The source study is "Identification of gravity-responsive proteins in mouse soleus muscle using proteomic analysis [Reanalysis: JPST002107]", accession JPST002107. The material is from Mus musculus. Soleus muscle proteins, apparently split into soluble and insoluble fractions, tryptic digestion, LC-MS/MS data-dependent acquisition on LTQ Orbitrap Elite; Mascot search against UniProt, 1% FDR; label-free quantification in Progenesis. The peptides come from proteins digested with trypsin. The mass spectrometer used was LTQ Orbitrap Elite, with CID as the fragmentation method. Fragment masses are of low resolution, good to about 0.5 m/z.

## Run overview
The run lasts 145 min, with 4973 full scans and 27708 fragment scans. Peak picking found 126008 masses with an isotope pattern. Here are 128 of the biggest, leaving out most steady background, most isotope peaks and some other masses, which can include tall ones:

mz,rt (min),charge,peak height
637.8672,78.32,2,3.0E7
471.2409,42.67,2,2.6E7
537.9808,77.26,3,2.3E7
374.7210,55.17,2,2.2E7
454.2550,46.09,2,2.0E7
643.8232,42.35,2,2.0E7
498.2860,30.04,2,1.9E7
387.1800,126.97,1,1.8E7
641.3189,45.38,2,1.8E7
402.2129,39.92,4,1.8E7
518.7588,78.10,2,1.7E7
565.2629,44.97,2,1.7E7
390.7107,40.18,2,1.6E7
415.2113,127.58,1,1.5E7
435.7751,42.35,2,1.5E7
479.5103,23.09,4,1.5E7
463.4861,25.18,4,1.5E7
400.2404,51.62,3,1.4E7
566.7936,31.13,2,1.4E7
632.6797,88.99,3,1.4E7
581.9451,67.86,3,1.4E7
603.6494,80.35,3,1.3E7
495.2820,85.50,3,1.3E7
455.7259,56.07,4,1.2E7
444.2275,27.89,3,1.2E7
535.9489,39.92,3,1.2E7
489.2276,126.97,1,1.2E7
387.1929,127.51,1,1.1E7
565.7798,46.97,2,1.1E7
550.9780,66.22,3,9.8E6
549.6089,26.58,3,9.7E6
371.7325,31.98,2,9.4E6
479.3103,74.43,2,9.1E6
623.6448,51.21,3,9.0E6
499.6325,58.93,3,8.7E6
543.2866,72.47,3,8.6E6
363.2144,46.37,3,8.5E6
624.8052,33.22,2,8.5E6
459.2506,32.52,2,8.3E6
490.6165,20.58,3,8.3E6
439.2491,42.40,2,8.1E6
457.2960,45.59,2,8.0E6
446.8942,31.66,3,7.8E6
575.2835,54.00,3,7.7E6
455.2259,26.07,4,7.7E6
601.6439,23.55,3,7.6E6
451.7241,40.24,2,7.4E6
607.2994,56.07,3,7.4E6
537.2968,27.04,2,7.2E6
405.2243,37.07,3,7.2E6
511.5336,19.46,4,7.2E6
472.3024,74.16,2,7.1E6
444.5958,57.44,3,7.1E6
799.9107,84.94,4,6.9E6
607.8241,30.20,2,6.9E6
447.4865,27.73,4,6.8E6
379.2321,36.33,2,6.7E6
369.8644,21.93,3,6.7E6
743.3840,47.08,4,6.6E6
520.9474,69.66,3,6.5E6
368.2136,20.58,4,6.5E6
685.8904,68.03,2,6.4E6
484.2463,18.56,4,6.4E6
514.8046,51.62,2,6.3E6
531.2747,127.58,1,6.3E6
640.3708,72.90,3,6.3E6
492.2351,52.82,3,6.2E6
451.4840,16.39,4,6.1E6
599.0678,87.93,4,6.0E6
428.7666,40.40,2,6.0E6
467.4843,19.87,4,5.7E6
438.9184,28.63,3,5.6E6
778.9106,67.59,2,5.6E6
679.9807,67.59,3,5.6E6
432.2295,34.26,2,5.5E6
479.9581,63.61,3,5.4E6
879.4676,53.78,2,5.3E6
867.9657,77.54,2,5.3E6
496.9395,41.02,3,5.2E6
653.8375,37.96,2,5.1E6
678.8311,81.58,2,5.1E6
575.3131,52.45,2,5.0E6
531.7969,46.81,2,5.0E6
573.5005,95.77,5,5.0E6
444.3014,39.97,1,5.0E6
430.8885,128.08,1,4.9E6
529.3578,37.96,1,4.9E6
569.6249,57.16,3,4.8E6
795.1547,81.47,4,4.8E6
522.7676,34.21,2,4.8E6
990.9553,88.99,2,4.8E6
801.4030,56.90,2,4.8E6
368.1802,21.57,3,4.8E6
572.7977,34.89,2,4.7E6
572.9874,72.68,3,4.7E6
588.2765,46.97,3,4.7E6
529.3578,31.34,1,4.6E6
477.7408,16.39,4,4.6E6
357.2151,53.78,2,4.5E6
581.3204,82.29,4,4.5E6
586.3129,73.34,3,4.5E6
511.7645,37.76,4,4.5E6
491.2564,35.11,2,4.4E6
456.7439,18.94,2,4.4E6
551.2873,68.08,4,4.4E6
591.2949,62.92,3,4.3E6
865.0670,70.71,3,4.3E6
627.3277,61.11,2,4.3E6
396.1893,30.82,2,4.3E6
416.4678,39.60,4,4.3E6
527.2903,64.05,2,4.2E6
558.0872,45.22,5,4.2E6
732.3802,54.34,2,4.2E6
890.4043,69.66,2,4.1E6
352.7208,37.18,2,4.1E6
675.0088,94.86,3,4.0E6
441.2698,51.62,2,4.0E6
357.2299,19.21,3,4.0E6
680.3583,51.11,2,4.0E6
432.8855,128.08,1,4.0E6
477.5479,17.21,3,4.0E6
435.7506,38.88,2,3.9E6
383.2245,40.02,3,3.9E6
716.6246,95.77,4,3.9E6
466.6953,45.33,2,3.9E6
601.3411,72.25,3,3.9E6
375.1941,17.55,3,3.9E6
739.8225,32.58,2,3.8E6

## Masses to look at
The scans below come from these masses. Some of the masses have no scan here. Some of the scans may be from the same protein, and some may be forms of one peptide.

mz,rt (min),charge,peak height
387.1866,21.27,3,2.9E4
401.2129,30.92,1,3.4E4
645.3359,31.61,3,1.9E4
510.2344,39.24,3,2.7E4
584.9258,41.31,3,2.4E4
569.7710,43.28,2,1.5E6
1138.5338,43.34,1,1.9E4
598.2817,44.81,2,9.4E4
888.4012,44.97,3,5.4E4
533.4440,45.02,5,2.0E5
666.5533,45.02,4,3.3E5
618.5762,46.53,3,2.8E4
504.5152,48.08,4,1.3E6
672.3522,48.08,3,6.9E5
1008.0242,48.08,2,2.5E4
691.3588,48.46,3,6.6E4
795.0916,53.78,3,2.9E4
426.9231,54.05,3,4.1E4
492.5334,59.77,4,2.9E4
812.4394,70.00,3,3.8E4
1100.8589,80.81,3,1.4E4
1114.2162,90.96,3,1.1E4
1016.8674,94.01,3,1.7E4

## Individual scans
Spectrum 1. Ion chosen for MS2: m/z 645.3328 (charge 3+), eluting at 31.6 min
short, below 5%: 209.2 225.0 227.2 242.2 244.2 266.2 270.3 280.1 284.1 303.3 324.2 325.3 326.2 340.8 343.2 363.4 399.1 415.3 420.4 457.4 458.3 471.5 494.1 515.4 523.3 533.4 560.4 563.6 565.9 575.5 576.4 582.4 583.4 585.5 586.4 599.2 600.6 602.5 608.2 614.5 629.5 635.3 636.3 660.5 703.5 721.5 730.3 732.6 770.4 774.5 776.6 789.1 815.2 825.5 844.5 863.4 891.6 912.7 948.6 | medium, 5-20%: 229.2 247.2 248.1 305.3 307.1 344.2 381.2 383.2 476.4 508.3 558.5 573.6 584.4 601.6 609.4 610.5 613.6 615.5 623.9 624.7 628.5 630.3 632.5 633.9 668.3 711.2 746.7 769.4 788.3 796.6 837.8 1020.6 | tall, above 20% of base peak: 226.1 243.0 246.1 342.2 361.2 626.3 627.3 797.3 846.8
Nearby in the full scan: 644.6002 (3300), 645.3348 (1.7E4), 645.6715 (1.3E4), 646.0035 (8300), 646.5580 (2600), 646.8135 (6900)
Top candidate: NQVTATK[Carbamidomethyl]ADGSTQVIDTK
Confidence: 0.55
Other candidates: NQVTATKAD[Carbamidomethyl]GSTQVIDTK (0.30); anything else (0.15)
Too few site-determining ions to place the modification firmly.
Source protein: Dihydrolipoyl dehydrogenase, mitochondrial (Dld, O08749)
Assignments (best match):
- 226.1: b2-NH3
- 243.0: b2
- 342.2: b3
- 476.4: y4
- 575.5: y5
- 746.7: y14++
- 797.3: y15++
- 846.8: y16++
- 891.6: y8
- 948.6: y9

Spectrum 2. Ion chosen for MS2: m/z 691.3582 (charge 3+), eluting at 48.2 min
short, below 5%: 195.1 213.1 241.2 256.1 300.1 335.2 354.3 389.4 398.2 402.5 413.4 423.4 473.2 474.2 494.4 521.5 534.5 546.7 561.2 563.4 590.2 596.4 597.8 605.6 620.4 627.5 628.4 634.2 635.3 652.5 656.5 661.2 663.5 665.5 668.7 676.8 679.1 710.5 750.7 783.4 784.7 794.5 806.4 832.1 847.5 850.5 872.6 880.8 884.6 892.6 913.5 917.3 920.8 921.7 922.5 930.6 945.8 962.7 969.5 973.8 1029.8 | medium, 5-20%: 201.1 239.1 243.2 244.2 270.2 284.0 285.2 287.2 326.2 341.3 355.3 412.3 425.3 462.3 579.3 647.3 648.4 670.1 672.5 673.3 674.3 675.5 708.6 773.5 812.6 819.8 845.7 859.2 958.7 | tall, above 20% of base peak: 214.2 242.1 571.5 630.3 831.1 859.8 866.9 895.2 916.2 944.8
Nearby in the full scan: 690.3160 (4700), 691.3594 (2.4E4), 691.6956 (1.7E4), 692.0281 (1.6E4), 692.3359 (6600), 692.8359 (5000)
Top candidate: AIVAGDQNVEYKGTVWH[Carbamidomethyl]K
Confidence: 0.55
Other candidates: AIVAGDQNVEYKGTVWHK[Carbamidomethyl] (0.05); AIVAGDQNVEYK[Carbamidomethyl]GTVWHK (0.05); anything else (0.35)
Too few site-determining ions to place the modification firmly.
Source protein: Four and a half LIM domains protein 1 (Fhl1, P97447), if the peptide is right
Assignments (best match):
- 284.0: b3
- 341.3: y2
- 355.3: b4
- 412.3: b5
- 630.3: y16+++
- 673.3: b13++
- 831.1: y13++
- 859.8: y14++
- 866.9: b16++
- 895.2: y15++
- 944.8: y16++

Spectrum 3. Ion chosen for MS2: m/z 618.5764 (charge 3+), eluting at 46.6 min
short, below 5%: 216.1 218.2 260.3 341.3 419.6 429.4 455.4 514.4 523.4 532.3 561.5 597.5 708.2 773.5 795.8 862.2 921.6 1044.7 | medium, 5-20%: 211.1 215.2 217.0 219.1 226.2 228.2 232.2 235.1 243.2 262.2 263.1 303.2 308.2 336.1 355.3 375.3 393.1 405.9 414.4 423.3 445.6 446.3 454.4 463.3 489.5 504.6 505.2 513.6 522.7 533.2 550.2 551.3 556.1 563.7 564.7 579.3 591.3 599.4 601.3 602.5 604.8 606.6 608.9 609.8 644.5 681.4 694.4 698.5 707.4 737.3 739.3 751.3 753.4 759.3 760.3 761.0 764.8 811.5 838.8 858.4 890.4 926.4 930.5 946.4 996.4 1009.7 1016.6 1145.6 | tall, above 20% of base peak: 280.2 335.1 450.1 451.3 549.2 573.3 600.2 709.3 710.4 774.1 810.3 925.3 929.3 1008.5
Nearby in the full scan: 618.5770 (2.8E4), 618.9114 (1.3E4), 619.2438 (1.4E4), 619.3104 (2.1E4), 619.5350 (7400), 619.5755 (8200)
Top candidate: C[Carbamidomethyl]FDKFC[Carbamidomethyl]AN[Deamidated]TC[Carbamidomethyl]VDC[Carbamidomethyl]R
Confidence: 0.99
Source protein: Four and a half LIM domains protein 1 (Fhl1, P97447)
Assignments:
- 280.2: a2
- 308.2: b2
- 335.1: y2
- 355.3: y5++
- 450.1: y3
- 463.3: y7++
- 522.7: b8++
- 533.2: b4-H2O
- 549.2: y4
- 550.2: y4 M+1
- 551.3: b4
- 573.3: b9++
- 707.4: y11-H2O++
- 709.3: y5
- 710.4: y5 M+1
- 751.3: b12-H2O++
- 774.1: y12++
- 810.3: y6
- 858.4: b6
- 925.3: y7
- 926.4: y7 M+1
- 929.3: b7
- 996.4: y8

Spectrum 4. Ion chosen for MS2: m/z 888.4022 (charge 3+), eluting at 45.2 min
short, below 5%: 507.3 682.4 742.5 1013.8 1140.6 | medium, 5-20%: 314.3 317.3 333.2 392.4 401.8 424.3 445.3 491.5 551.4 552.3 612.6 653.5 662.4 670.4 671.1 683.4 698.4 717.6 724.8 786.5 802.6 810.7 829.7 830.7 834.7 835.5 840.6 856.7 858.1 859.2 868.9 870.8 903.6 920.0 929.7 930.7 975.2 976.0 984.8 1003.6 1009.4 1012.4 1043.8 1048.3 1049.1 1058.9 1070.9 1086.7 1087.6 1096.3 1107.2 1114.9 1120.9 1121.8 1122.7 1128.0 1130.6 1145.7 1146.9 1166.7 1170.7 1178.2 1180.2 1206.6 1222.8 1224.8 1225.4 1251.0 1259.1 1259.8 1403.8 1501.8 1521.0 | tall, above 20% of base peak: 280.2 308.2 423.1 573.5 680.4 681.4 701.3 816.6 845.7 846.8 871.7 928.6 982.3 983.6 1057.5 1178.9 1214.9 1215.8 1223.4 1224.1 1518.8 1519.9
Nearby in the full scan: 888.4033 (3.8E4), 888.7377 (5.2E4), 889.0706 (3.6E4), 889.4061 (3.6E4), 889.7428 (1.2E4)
Relative to scan 3, the neutral mass is about 809.48 Da heavier. The peaks in common include that scan's b2 and b4. Shifted by that mass, divided by the ion's charge: that scan's y12++ to 1178.9 (y20++ here).
Top candidate: C[Carbamidomethyl]FDKFC[Carbamidomethyl]ANTC[Carbamidomethyl]VDC[Carbamidomethyl]RKPISADAK
Confidence: 0.99
Source protein: Four and a half LIM domains protein 1 (Fhl1, P97447)
Assignments:
- 280.2: a2
- 308.2: b2
- 333.2: y3
- 423.1: b3
- 424.3: b3 M+1
- 491.5: y5
- 551.4: b4
- 552.3: b4 M+1
- 612.6: b14+++
- 670.4: a5
- 680.4: y12++ or b5-H2O
- 681.4: b5-NH3
- 682.4: b5-NH3 M+1
- 683.4: y7-H2O
- 698.4: b5
- 701.3: y7
- 829.7: y8
- 830.7: y8 M+1
- 859.2: y15-H2O++
- 903.6: y16++
- 982.3: b15++
- 983.6: y17++
- 1130.6: b18++
- 1145.7: y10
- 1146.9: y10 M+1
- 1178.9: y20++
- 1214.9: b20-H2O++
- 1259.1: b21++
- 1403.8: b11
- 1518.8: b12

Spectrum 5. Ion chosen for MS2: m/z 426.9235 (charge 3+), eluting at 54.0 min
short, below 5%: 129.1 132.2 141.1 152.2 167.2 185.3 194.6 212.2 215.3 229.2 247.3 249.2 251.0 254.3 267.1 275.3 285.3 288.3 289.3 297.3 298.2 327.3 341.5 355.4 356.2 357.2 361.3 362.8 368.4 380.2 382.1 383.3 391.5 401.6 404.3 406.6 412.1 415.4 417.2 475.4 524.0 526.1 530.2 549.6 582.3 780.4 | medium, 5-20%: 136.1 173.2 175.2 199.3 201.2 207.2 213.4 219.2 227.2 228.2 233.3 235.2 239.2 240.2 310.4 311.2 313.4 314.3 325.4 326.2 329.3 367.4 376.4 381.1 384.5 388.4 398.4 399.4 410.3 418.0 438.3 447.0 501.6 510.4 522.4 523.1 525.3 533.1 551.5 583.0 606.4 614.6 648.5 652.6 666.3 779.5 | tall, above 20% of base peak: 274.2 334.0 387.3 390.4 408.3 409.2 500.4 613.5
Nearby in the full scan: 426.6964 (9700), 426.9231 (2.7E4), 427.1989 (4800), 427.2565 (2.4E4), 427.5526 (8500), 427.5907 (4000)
Top candidate: [Carbamidomethyl]-HKDIDILIVR
Confidence: 0.35
Other candidates: HK[Carbamidomethyl]DIDILIVR (0.15); H[Carbamidomethyl]KDIDILIVR (0.10); HKD[Carbamidomethyl]IDILIVR (0.10); anything else (0.30)
Too few site-determining ions to place the modification firmly.
Source protein: Isocitrate dehydrogenase [NAD] subunit gamma 1, mitochondrial (Idh3g, P70404), if the peptide is right
Assignments (best match):
- 175.2: y1
- 274.2: y2
- 334.0: b5++
- 387.3: y3
- 388.4: y3 M+1
- 390.4: b6++
- 438.3: b3
- 447.0: b7++
- 500.4: y4
- 501.6: y4 M+1
- 613.5: y5
- 614.6: y5 M+1
- 666.3: b5
- 779.5: b6
- 780.4: b6 M+1

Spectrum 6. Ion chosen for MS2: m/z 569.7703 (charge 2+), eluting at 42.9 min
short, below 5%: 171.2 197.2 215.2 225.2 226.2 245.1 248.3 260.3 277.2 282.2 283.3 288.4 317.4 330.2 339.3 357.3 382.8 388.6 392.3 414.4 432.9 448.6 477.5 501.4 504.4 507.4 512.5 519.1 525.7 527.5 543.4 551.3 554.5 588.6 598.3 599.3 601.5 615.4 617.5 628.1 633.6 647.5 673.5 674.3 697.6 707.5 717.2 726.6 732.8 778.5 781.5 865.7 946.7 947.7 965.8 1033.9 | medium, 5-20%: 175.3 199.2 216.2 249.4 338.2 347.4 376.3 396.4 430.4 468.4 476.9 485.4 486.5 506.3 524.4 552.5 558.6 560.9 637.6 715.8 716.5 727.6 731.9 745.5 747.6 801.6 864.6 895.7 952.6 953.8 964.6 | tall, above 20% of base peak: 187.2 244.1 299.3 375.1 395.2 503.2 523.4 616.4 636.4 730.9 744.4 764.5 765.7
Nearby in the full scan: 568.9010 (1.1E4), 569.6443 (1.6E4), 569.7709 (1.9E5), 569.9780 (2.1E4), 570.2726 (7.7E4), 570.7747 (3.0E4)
Top candidate: DAGMQLQGYR
Confidence: 0.99
Source protein: Aspartate aminotransferase, mitochondrial (Got2, P05202)
Assignments:
- 175.3: y1
- 187.2: b2
- 216.2: a3
- 226.2: b3-H2O
- 244.1: b3
- 338.2: y2
- 375.1: b4
- 376.3: b4 M+1
- 395.2: y3
- 396.4: y3 M+1
- 476.9: y8++
- 503.2: b5
- 504.4: b5 M+1
- 506.3: y4-NH3
- 507.4: y4-NH3 M+1
- 523.4: y4
- 524.4: y4 M+1
- 598.3: b6-H2O
- 599.3: b6-NH3
- 616.4: b6
- 617.5: b6 M+1
- 636.4: y5
- 637.6: y5 M+1
- 744.4: b7
- 745.5: b7 M+1
- 764.5: y6
- 765.7: y6 M+1
- 895.7: y7
- 952.6: y8
- 953.8: y8 M+1
- 964.6: b9
- 965.8: b9 M+1

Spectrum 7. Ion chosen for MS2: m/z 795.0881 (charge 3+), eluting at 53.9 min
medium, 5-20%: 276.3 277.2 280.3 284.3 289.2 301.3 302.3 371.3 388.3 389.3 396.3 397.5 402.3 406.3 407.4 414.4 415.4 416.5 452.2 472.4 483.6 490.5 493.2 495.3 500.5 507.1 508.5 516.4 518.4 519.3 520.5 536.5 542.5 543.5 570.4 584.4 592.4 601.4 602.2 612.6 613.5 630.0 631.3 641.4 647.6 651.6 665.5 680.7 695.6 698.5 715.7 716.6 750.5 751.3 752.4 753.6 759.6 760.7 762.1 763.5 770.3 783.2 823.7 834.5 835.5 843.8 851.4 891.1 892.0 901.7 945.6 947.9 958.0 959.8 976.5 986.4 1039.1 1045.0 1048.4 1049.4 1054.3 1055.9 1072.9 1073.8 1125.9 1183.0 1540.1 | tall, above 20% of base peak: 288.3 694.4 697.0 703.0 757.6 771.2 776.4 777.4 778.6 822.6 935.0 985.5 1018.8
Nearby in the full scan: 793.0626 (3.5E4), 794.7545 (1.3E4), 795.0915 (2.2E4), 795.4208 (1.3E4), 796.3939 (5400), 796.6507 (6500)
Top candidate: IYHTSIKPLEQSYKYNELR isolated at M+1
Confidence: 0.70
Other candidates: IYHTSIKPLEQ[Deamidated]SYKYNELR (0.10); IYHTSIKPLEQSYKYN[Deamidated]ELR (0.05); anything else (0.15)
Source protein: Sarcalumenin (Srl, Q7TQ48)
Assignments (best match):
- 288.3: y2
- 396.3: b3-H2O
- 414.4: b3
- 518.4: b9-H2O++
- 584.4: b5-H2O
- 602.2: b5
- 665.5: y10++
- 694.4: y5
- 695.6: y5 M+1
- 703.0: y17+++
- 822.6: y6
- 823.7: y6 M+1
- 834.5: y13++
- 891.1: y14++
- 985.5: y7
- 986.4: y7 M+1
- 1039.1: b17-H2O++
- 1048.4: b17++

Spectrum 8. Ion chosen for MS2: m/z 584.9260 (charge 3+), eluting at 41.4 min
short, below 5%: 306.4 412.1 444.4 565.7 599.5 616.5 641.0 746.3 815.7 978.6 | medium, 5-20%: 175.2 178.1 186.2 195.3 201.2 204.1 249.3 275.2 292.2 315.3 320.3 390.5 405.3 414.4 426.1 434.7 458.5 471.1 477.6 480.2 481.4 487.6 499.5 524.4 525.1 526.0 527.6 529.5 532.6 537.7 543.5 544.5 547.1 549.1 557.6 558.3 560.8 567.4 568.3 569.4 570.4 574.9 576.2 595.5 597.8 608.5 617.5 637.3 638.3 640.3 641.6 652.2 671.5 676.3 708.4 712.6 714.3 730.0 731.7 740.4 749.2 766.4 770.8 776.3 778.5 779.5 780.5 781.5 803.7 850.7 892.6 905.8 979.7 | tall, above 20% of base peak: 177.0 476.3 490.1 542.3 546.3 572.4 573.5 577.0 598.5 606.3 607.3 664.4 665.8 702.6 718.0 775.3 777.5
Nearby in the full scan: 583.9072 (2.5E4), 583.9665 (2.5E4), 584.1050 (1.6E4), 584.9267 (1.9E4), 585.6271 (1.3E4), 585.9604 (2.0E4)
Top candidate: [Carbamidomethyl]-FDC[Carbamidomethyl]HYC[Carbamidomethyl]RDPLQGK
Confidence: 0.55
Other candidates: FDC[Carbamidomethyl]H[Carbamidomethyl]YC[Carbamidomethyl]RDPLQGK (0.10); FD[Carbamidomethyl]C[Carbamidomethyl]HYC[Carbamidomethyl]RDPLQGK (0.05); anything else (0.30)
Too few site-determining ions to place the modification firmly.
Source protein: Four and a half LIM domains protein 1 (Fhl1, P97447), if the peptide is right
Assignments (best match):
- 177.0: a1
- 204.1: y2
- 292.2: a2
- 320.3: b2 or y6-H2O++
- 471.1: b6++
- 480.2: b3
- 487.6: y8++
- 524.4: y5-H2O
- 542.3: y5
- 543.5: y5 M+1
- 606.3: b8++
- 637.3: y10++
- 775.3: b11++ or y12++
- 780.5: b5
- 803.7: b12++

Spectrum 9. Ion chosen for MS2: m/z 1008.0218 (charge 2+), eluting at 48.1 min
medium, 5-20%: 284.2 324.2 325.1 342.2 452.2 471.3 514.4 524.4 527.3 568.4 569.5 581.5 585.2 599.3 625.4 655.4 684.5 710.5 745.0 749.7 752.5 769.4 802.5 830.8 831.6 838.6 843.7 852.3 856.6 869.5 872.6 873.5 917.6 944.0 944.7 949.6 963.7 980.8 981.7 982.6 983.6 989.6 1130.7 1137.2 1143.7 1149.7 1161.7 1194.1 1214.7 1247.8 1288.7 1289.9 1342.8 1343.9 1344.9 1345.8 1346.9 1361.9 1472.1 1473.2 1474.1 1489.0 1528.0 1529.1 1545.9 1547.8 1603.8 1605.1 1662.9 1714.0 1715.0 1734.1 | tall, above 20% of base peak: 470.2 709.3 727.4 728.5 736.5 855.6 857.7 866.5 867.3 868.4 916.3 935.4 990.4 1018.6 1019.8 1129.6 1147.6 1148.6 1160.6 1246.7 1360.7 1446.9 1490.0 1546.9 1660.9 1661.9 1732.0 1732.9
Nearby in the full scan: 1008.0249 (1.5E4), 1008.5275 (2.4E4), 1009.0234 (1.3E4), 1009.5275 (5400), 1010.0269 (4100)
Top candidate: AIVAGDQNVEYKGTVWHK
Confidence: 0.99
Source protein: Four and a half LIM domains protein 1 (Fhl1, P97447)
Assignments:
- 284.2: y2 or b3
- 452.2: y3-H2O
- 470.2: y3
- 471.3: y3 M+1
- 527.3: b6
- 655.4: b7
- 727.4: y6
- 728.5: y6 M+1
- 745.0: y12++
- 769.4: b8
- 802.5: y13++
- 838.6: y7-NH3
- 855.6: y7
- 856.6: y7 M+1
- 866.5: y15++ or b16++
- 868.4: b9
- 869.5: b9 M+1
- 916.3: y16++
- 963.7: y17-H2O++
- 1018.6: y8
- 1019.8: y8 M+1
- 1129.6: y9-H2O
- 1130.7: y9-H2O M+1
- 1143.7: b11-NH3
- 1147.6: y9
- 1148.6: y9 M+1
- 1160.6: b11
- 1161.7: b11 M+1
- 1246.7: y10
- 1247.8: y10 M+1
- 1288.7: b12
- 1345.8: b13
- 1346.9: b13 M+1
- 1360.7: y11
- 1446.9: b14
- 1545.9: b15
- 1603.8: y13
- 1660.9: y14
- 1661.9: y14 M+1
- 1732.0: y15 or b16

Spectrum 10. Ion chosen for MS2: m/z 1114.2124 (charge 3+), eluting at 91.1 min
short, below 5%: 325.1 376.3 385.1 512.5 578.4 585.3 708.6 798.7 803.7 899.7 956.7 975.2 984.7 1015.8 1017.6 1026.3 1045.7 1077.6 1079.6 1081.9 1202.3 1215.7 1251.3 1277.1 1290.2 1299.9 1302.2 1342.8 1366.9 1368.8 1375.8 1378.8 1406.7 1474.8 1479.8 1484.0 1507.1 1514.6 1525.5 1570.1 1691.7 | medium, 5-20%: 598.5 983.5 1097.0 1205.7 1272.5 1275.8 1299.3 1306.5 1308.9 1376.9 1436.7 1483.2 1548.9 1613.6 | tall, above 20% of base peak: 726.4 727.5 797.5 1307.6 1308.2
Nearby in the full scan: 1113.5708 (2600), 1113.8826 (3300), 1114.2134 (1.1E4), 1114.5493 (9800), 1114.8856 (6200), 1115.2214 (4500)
Top candidate: MIM[Oxidation]TN[Deamidated]PIATGKDPTFDTITYEWAPPGVTQK
Confidence: 0.60
Other candidates: M[Oxidation]IMTN[Deamidated]PIATGKDPTFDTITYEWAPPGVTQK (0.10); MIMTN[Deamidated]P[Oxidation]IATGKDPTFDTITYEWAPPGVTQK (0.05); anything else (0.25)
Too few site-determining ions to place the modification firmly.
Source protein: LIM and cysteine-rich domains protein 1 (Lmcd1, Q8VEE1), if the peptide is right
Assignments (best match):
- 376.3: y3
- 726.4: y7
- 727.5: y7 M+1
- 797.5: y8
- 983.5: y9
- 984.7: y9 M+1
- 1026.3: y18++
- 1272.5: b22++
- 1275.8: y11
- 1299.3: b23-H2O++
- 1308.2: b23++
- 1376.9: y12
- 1483.2: b27++
- 1548.9: y28++

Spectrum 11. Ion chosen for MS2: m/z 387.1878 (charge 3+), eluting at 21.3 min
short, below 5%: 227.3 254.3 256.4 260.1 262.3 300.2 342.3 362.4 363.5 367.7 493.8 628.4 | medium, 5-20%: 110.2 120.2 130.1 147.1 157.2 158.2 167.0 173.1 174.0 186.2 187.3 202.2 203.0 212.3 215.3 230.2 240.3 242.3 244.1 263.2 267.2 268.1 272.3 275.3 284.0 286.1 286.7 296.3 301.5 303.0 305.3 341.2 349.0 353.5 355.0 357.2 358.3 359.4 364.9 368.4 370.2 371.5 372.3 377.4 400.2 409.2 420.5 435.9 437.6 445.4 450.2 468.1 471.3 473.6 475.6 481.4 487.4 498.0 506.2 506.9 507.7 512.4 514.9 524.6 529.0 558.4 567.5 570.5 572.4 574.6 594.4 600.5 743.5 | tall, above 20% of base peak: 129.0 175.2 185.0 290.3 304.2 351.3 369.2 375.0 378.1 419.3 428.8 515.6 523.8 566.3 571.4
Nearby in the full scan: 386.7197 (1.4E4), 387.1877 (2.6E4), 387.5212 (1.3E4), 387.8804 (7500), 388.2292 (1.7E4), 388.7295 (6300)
Top candidate: ITH[Carbamidomethyl]GQFDER
Confidence: 0.65
Other candidates: [Carbamidomethyl]-ITHGQFDER (0.05); anything else (0.30)
Too few site-determining ions to place the modification firmly.
Source protein: Creatine kinase S-type, mitochondrial (Ckmt2, Q6P8J7), if the peptide is right
Assignments (best match):
- 120.2: imm(F)
- 157.2: y1-H2O
- 175.2: y1
- 215.3: b2
- 284.0: y4++
- 304.2: y2
- 371.5: b6++
- 409.2: b3
- 419.3: y3
- 420.5: y3 M+1
- 428.8: b7++
- 473.6: y7++
- 523.8: y8++
- 566.3: y4
- 594.4: b5

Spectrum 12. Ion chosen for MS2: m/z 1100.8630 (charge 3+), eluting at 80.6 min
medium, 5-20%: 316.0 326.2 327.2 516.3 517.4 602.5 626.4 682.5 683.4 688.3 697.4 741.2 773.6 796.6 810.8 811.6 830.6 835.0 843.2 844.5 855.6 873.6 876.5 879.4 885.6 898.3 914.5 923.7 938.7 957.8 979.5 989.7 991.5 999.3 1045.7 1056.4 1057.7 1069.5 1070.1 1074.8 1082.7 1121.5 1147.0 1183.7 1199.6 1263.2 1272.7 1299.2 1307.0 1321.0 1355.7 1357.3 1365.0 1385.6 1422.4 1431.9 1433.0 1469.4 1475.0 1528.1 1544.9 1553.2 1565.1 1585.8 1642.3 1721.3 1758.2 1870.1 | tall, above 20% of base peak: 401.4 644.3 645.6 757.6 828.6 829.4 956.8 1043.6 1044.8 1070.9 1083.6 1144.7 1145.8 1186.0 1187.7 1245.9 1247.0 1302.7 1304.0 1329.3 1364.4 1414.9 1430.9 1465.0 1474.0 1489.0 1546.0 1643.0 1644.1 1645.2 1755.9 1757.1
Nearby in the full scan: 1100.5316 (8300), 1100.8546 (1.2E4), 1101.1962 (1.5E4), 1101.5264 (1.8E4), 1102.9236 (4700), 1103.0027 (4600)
Top candidate: AVLASMDNENM[Oxidation]HTPDIGGQGTTSQAIQDIIR isolated at M+1
Confidence: 0.80
Other candidates: anything else (0.20)
Source protein: Isocitrate dehydrogenase [NAD] subunit gamma 1, mitochondrial (Idh3g, P70404), if the peptide is right
Assignments:
- 401.4: y3
- 516.3: y4
- 626.4: y5-H2O
- 644.3: y5
- 688.3: b7
- 757.6: y6
- 828.6: y7
- 829.4: y7 M+1
- 914.5: b9-NH3
- 938.7: y8-H2O
- 956.8: y8
- 957.8: y8 M+1
- 1043.6: y9
- 1144.7: y10
- 1145.8: y10 M+1
- 1245.9: y11
- 1263.2: b25-H2O++
- 1302.7: y12
- 1307.0: y24++
- 1364.4: y25++
- 1430.9: y13
- 1431.9: y13 M+1
- 1544.9: y15
- 1643.0: b15
- 1644.1: b15 M+1
- 1755.9: b16
- 1757.1: b16 M+1
- 1870.1: y18

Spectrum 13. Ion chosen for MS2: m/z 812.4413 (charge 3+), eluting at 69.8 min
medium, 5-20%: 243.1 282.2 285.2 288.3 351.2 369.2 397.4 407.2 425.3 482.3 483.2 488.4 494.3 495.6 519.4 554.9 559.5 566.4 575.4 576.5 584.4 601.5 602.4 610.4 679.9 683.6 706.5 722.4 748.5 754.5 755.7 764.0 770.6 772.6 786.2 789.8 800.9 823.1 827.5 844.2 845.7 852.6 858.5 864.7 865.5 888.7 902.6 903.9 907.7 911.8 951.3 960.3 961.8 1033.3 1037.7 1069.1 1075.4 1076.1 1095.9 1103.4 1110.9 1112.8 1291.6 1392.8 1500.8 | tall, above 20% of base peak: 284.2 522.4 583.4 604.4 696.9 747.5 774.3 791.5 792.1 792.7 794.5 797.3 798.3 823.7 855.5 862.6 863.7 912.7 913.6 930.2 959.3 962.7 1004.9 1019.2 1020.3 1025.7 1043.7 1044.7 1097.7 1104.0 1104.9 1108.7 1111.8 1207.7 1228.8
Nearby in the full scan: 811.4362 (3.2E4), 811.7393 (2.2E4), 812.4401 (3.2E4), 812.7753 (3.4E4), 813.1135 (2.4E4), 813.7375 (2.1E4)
Top candidate: [Carbamidomethyl]-YVIHTVGPIAVGQPTASQAAELR
Confidence: 0.40
Other candidates: YVIH[Carbamidomethyl]TVGPIAVGQPTASQAAELR (0.15); anything else (0.45)
Too few site-determining ions to place the modification firmly.
Source protein: ADP-ribose glycohydrolase MACROD1 (Macrod1, Q922B1), if the peptide is right
Assignments (best match):
- 288.3: y2
- 488.4: y4
- 519.4: b9++
- 554.9: b10++
- 559.5: y5
- 604.4: b11++
- 696.9: b13++
- 770.6: b6
- 827.5: b7
- 845.7: y8
- 1037.7: b9
- 1043.7: y10
- 1044.7: y10 M+1
- 1108.7: b10
- 1207.7: b11
- 1228.8: y12
- 1392.8: b13

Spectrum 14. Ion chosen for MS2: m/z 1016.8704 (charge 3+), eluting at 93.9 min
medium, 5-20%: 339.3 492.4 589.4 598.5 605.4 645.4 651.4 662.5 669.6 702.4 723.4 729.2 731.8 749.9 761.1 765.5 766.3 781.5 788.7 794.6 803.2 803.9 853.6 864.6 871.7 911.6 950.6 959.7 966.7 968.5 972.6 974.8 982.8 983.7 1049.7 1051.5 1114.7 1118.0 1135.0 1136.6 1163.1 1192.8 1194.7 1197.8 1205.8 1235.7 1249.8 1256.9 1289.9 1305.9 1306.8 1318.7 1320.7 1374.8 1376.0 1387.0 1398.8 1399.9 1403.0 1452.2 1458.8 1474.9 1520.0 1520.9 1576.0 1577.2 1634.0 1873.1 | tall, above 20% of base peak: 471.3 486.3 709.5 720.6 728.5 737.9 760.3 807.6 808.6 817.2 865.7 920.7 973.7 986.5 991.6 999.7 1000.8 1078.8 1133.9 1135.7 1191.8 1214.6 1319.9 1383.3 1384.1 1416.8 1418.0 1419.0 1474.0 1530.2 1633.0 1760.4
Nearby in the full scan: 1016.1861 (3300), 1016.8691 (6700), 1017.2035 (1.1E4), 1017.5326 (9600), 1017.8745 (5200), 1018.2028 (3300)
Top candidate: KVADALANAAGH[Carbamidomethyl]LDDLPGALSALSDLHAHK
Confidence: 0.30
Other candidates: [Carbamidomethyl]-KVADALANAAGHLDDLPGALSALSDLHAHK (0.20); K[Carbamidomethyl]VADALANAAGHLDDLPGALSALSDLHAHK (0.10); anything else (0.40)
Too few site-determining ions to place the modification firmly.
Source protein: Alpha globin 1 (Hba-a1, Q91VB8), if the peptide is right
Assignments (best match):
- 492.4: y4
- 598.5: b6
- 605.4: y5
- 669.6: b7
- 720.6: y6
- 765.5: y15++ or b8-H2O
- 807.6: y7
- 808.6: y7 M+1
- 817.2: b16++
- 865.7: b17++
- 920.7: y8
- 982.8: b11
- 983.7: b11 M+1
- 991.6: y9
- 1078.8: y10
- 1133.9: y22++
- 1191.8: y11
- 1192.8: y11 M+1
- 1289.9: b13
- 1318.7: y26++
- 1319.9: y13
- 1320.7: y13 M+1
- 1383.3: b28++
- 1399.9: y14-NH3
- 1416.8: y14
- 1452.2: b29++ or y29-H2O++
- 1520.0: b15
- 1520.9: b15 M+1
- 1633.0: b16
- 1634.0: b16 M+1
- 1873.1: y18

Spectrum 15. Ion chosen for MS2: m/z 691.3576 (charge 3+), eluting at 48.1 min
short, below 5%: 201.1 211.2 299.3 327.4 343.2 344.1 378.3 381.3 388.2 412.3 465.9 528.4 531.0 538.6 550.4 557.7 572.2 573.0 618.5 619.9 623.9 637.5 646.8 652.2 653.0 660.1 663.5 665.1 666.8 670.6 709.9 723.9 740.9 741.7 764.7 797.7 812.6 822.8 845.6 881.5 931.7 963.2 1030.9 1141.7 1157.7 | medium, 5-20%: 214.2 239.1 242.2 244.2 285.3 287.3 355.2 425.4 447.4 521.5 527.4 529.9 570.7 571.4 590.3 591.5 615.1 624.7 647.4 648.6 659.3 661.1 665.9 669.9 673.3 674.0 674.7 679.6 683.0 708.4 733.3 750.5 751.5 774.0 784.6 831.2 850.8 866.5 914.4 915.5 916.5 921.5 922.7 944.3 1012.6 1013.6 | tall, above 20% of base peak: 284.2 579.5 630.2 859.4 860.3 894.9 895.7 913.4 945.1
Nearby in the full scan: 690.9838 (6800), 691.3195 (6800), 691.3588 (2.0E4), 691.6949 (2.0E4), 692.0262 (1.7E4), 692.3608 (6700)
Top candidate: AIVAGDQNVEYKGTVWH[Carbamidomethyl]K
Confidence: 0.65
Other candidates: anything else (0.35)
Source protein: Four and a half LIM domains protein 1 (Fhl1, P97447), if the peptide is right
Assignments:
- 284.2: b3
- 355.2: b4
- 412.3: b5
- 630.2: y16+++
- 673.3: b13++
- 831.2: y13++
- 859.4: y14++
- 894.9: y15++
- 944.3: y16++

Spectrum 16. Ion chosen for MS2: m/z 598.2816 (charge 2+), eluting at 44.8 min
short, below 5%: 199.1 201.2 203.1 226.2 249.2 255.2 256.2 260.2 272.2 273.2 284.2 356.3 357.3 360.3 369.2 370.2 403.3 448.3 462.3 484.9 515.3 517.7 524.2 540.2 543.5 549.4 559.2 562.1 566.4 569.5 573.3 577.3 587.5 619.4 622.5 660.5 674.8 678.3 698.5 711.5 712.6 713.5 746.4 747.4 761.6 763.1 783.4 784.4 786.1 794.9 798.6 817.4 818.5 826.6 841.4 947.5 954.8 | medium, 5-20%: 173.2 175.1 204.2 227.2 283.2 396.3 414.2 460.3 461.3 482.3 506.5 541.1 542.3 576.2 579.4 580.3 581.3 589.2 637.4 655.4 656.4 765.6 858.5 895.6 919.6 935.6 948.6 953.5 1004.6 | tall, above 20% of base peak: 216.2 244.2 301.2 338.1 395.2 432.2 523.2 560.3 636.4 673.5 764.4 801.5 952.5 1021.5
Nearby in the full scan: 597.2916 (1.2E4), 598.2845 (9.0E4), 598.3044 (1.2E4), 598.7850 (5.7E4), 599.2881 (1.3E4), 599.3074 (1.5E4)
Against scan 6, this peptide measures about 57.02 Da heavier. The peaks in common include scan 6's y1, y2, y3, y4, y5, y6, y7 and y8. Shifted by that mass: scan 6's b2 to 244.2, b3 to 301.2, b4 to 432.2, b5 to 560.3, b6 to 673.5.
Top candidate: [Carbamidomethyl]-DAGMQLQGYR
Confidence: 0.65
Other candidates: D[Carbamidomethyl]AGMQLQGYR (0.10); anything else (0.25)
Too few site-determining ions to place the modification firmly.
Source protein: Aspartate aminotransferase, mitochondrial (Got2, P05202), if the peptide is right
Assignments (best match):
- 173.2: b1
- 175.1: y1
- 216.2: a2
- 226.2: b2-H2O
- 244.2: b2
- 273.2: a3
- 283.2: b3-H2O
- 301.2: b3
- 338.1: y2
- 395.2: y3
- 396.3: y3 M+1
- 414.2: b4-H2O
- 432.2: b4
- 523.2: y4
- 524.2: y4 M+1
- 560.3: b5
- 589.2: p-H2O++
- 619.4: y5-NH3
- 636.4: y5
- 637.4: y5 M+1
- 655.4: b6-H2O
- 656.4: b6-NH3
- 673.5: b6
- 747.4: y6-NH3
- 764.4: y6
- 783.4: b7-H2O
- 801.5: b7
- 841.4: b8-NH3
- 858.5: b8
- 895.6: y7
- 935.6: y8-NH3
- 952.5: y8
- 953.5: y8 M+1
- 1004.6: b9-NH3
- 1021.5: b9

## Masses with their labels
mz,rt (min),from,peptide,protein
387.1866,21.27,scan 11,ITH[Carbamidomethyl]GQFDER (uncertain),"Ckmt2, if the peptide is right"
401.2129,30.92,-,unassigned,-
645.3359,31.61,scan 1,NQVTATK[Carbamidomethyl]ADGSTQVIDTK (site uncertain),Dld
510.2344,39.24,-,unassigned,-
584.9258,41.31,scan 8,[Carbamidomethyl]-FDC[Carbamidomethyl]HYC[Carbamidomethyl]RDPLQGK (uncertain),"Fhl1, if the peptide is right"
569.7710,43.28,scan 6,DAGMQLQGYR,Got2
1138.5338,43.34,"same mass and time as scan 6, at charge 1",DAGMQLQGYR,Got2
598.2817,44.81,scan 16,[Carbamidomethyl]-DAGMQLQGYR (uncertain),"Got2, if the peptide is right"
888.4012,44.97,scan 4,C[Carbamidomethyl]FDKFC[Carbamidomethyl]ANTC[Carbamidomethyl]VDC[Carbamidomethyl]RKPISADAK,Fhl1
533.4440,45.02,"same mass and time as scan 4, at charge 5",C[Carbamidomethyl]FDKFC[Carbamidomethyl]ANTC[Carbamidomethyl]VDC[Carbamidomethyl]RKPISADAK,Fhl1
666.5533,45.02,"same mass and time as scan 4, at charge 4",C[Carbamidomethyl]FDKFC[Carbamidomethyl]ANTC[Carbamidomethyl]VDC[Carbamidomethyl]RKPISADAK,Fhl1
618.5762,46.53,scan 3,C[Carbamidomethyl]FDKFC[Carbamidomethyl]AN[Deamidated]TC[Carbamidomethyl]VDC[Carbamidomethyl]R,Fhl1
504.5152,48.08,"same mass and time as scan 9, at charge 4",AIVAGDQNVEYKGTVWHK,Fhl1
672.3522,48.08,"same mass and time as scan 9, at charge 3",AIVAGDQNVEYKGTVWHK,Fhl1
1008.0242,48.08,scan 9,AIVAGDQNVEYKGTVWHK,Fhl1
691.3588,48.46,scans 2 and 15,AIVAGDQNVEYKGTVWH[Carbamidomethyl]K (uncertain),"Fhl1, if the peptide is right"
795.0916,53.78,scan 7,IYHTSIKPLEQSYKYNELR isolated at M+1 (modification uncertain),Srl
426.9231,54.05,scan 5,[Carbamidomethyl]-HKDIDILIVR (only a guess),"Idh3g, if the peptide is right"
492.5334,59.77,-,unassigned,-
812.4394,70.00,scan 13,[Carbamidomethyl]-YVIHTVGPIAVGQPTASQAAELR (only a guess),"Macrod1, if the peptide is right"
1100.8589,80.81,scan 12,AVLASMDNENM[Oxidation]HTPDIGGQGTTSQAIQDIIR isolated at M+1 (uncertain),"Idh3g, if the peptide is right"
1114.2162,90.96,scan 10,MIM[Oxidation]TN[Deamidated]PIATGKDPTFDTITYEWAPPGVTQK (uncertain),"Lmcd1, if the peptide is right"
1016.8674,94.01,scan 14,KVADALANAAGH[Carbamidomethyl]LDDLPGALSALSDLHAHK (only a guess),"Hba-a1, if the peptide is right"

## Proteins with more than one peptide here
- Scans 3, 4 and 9: 3 peptides of Four and a half LIM domains protein 1 (Fhl1, P97447). These scans cover residues 31-52 and 107-124 of its 280 residues. Scans 2, 8 and 15 may belong here too.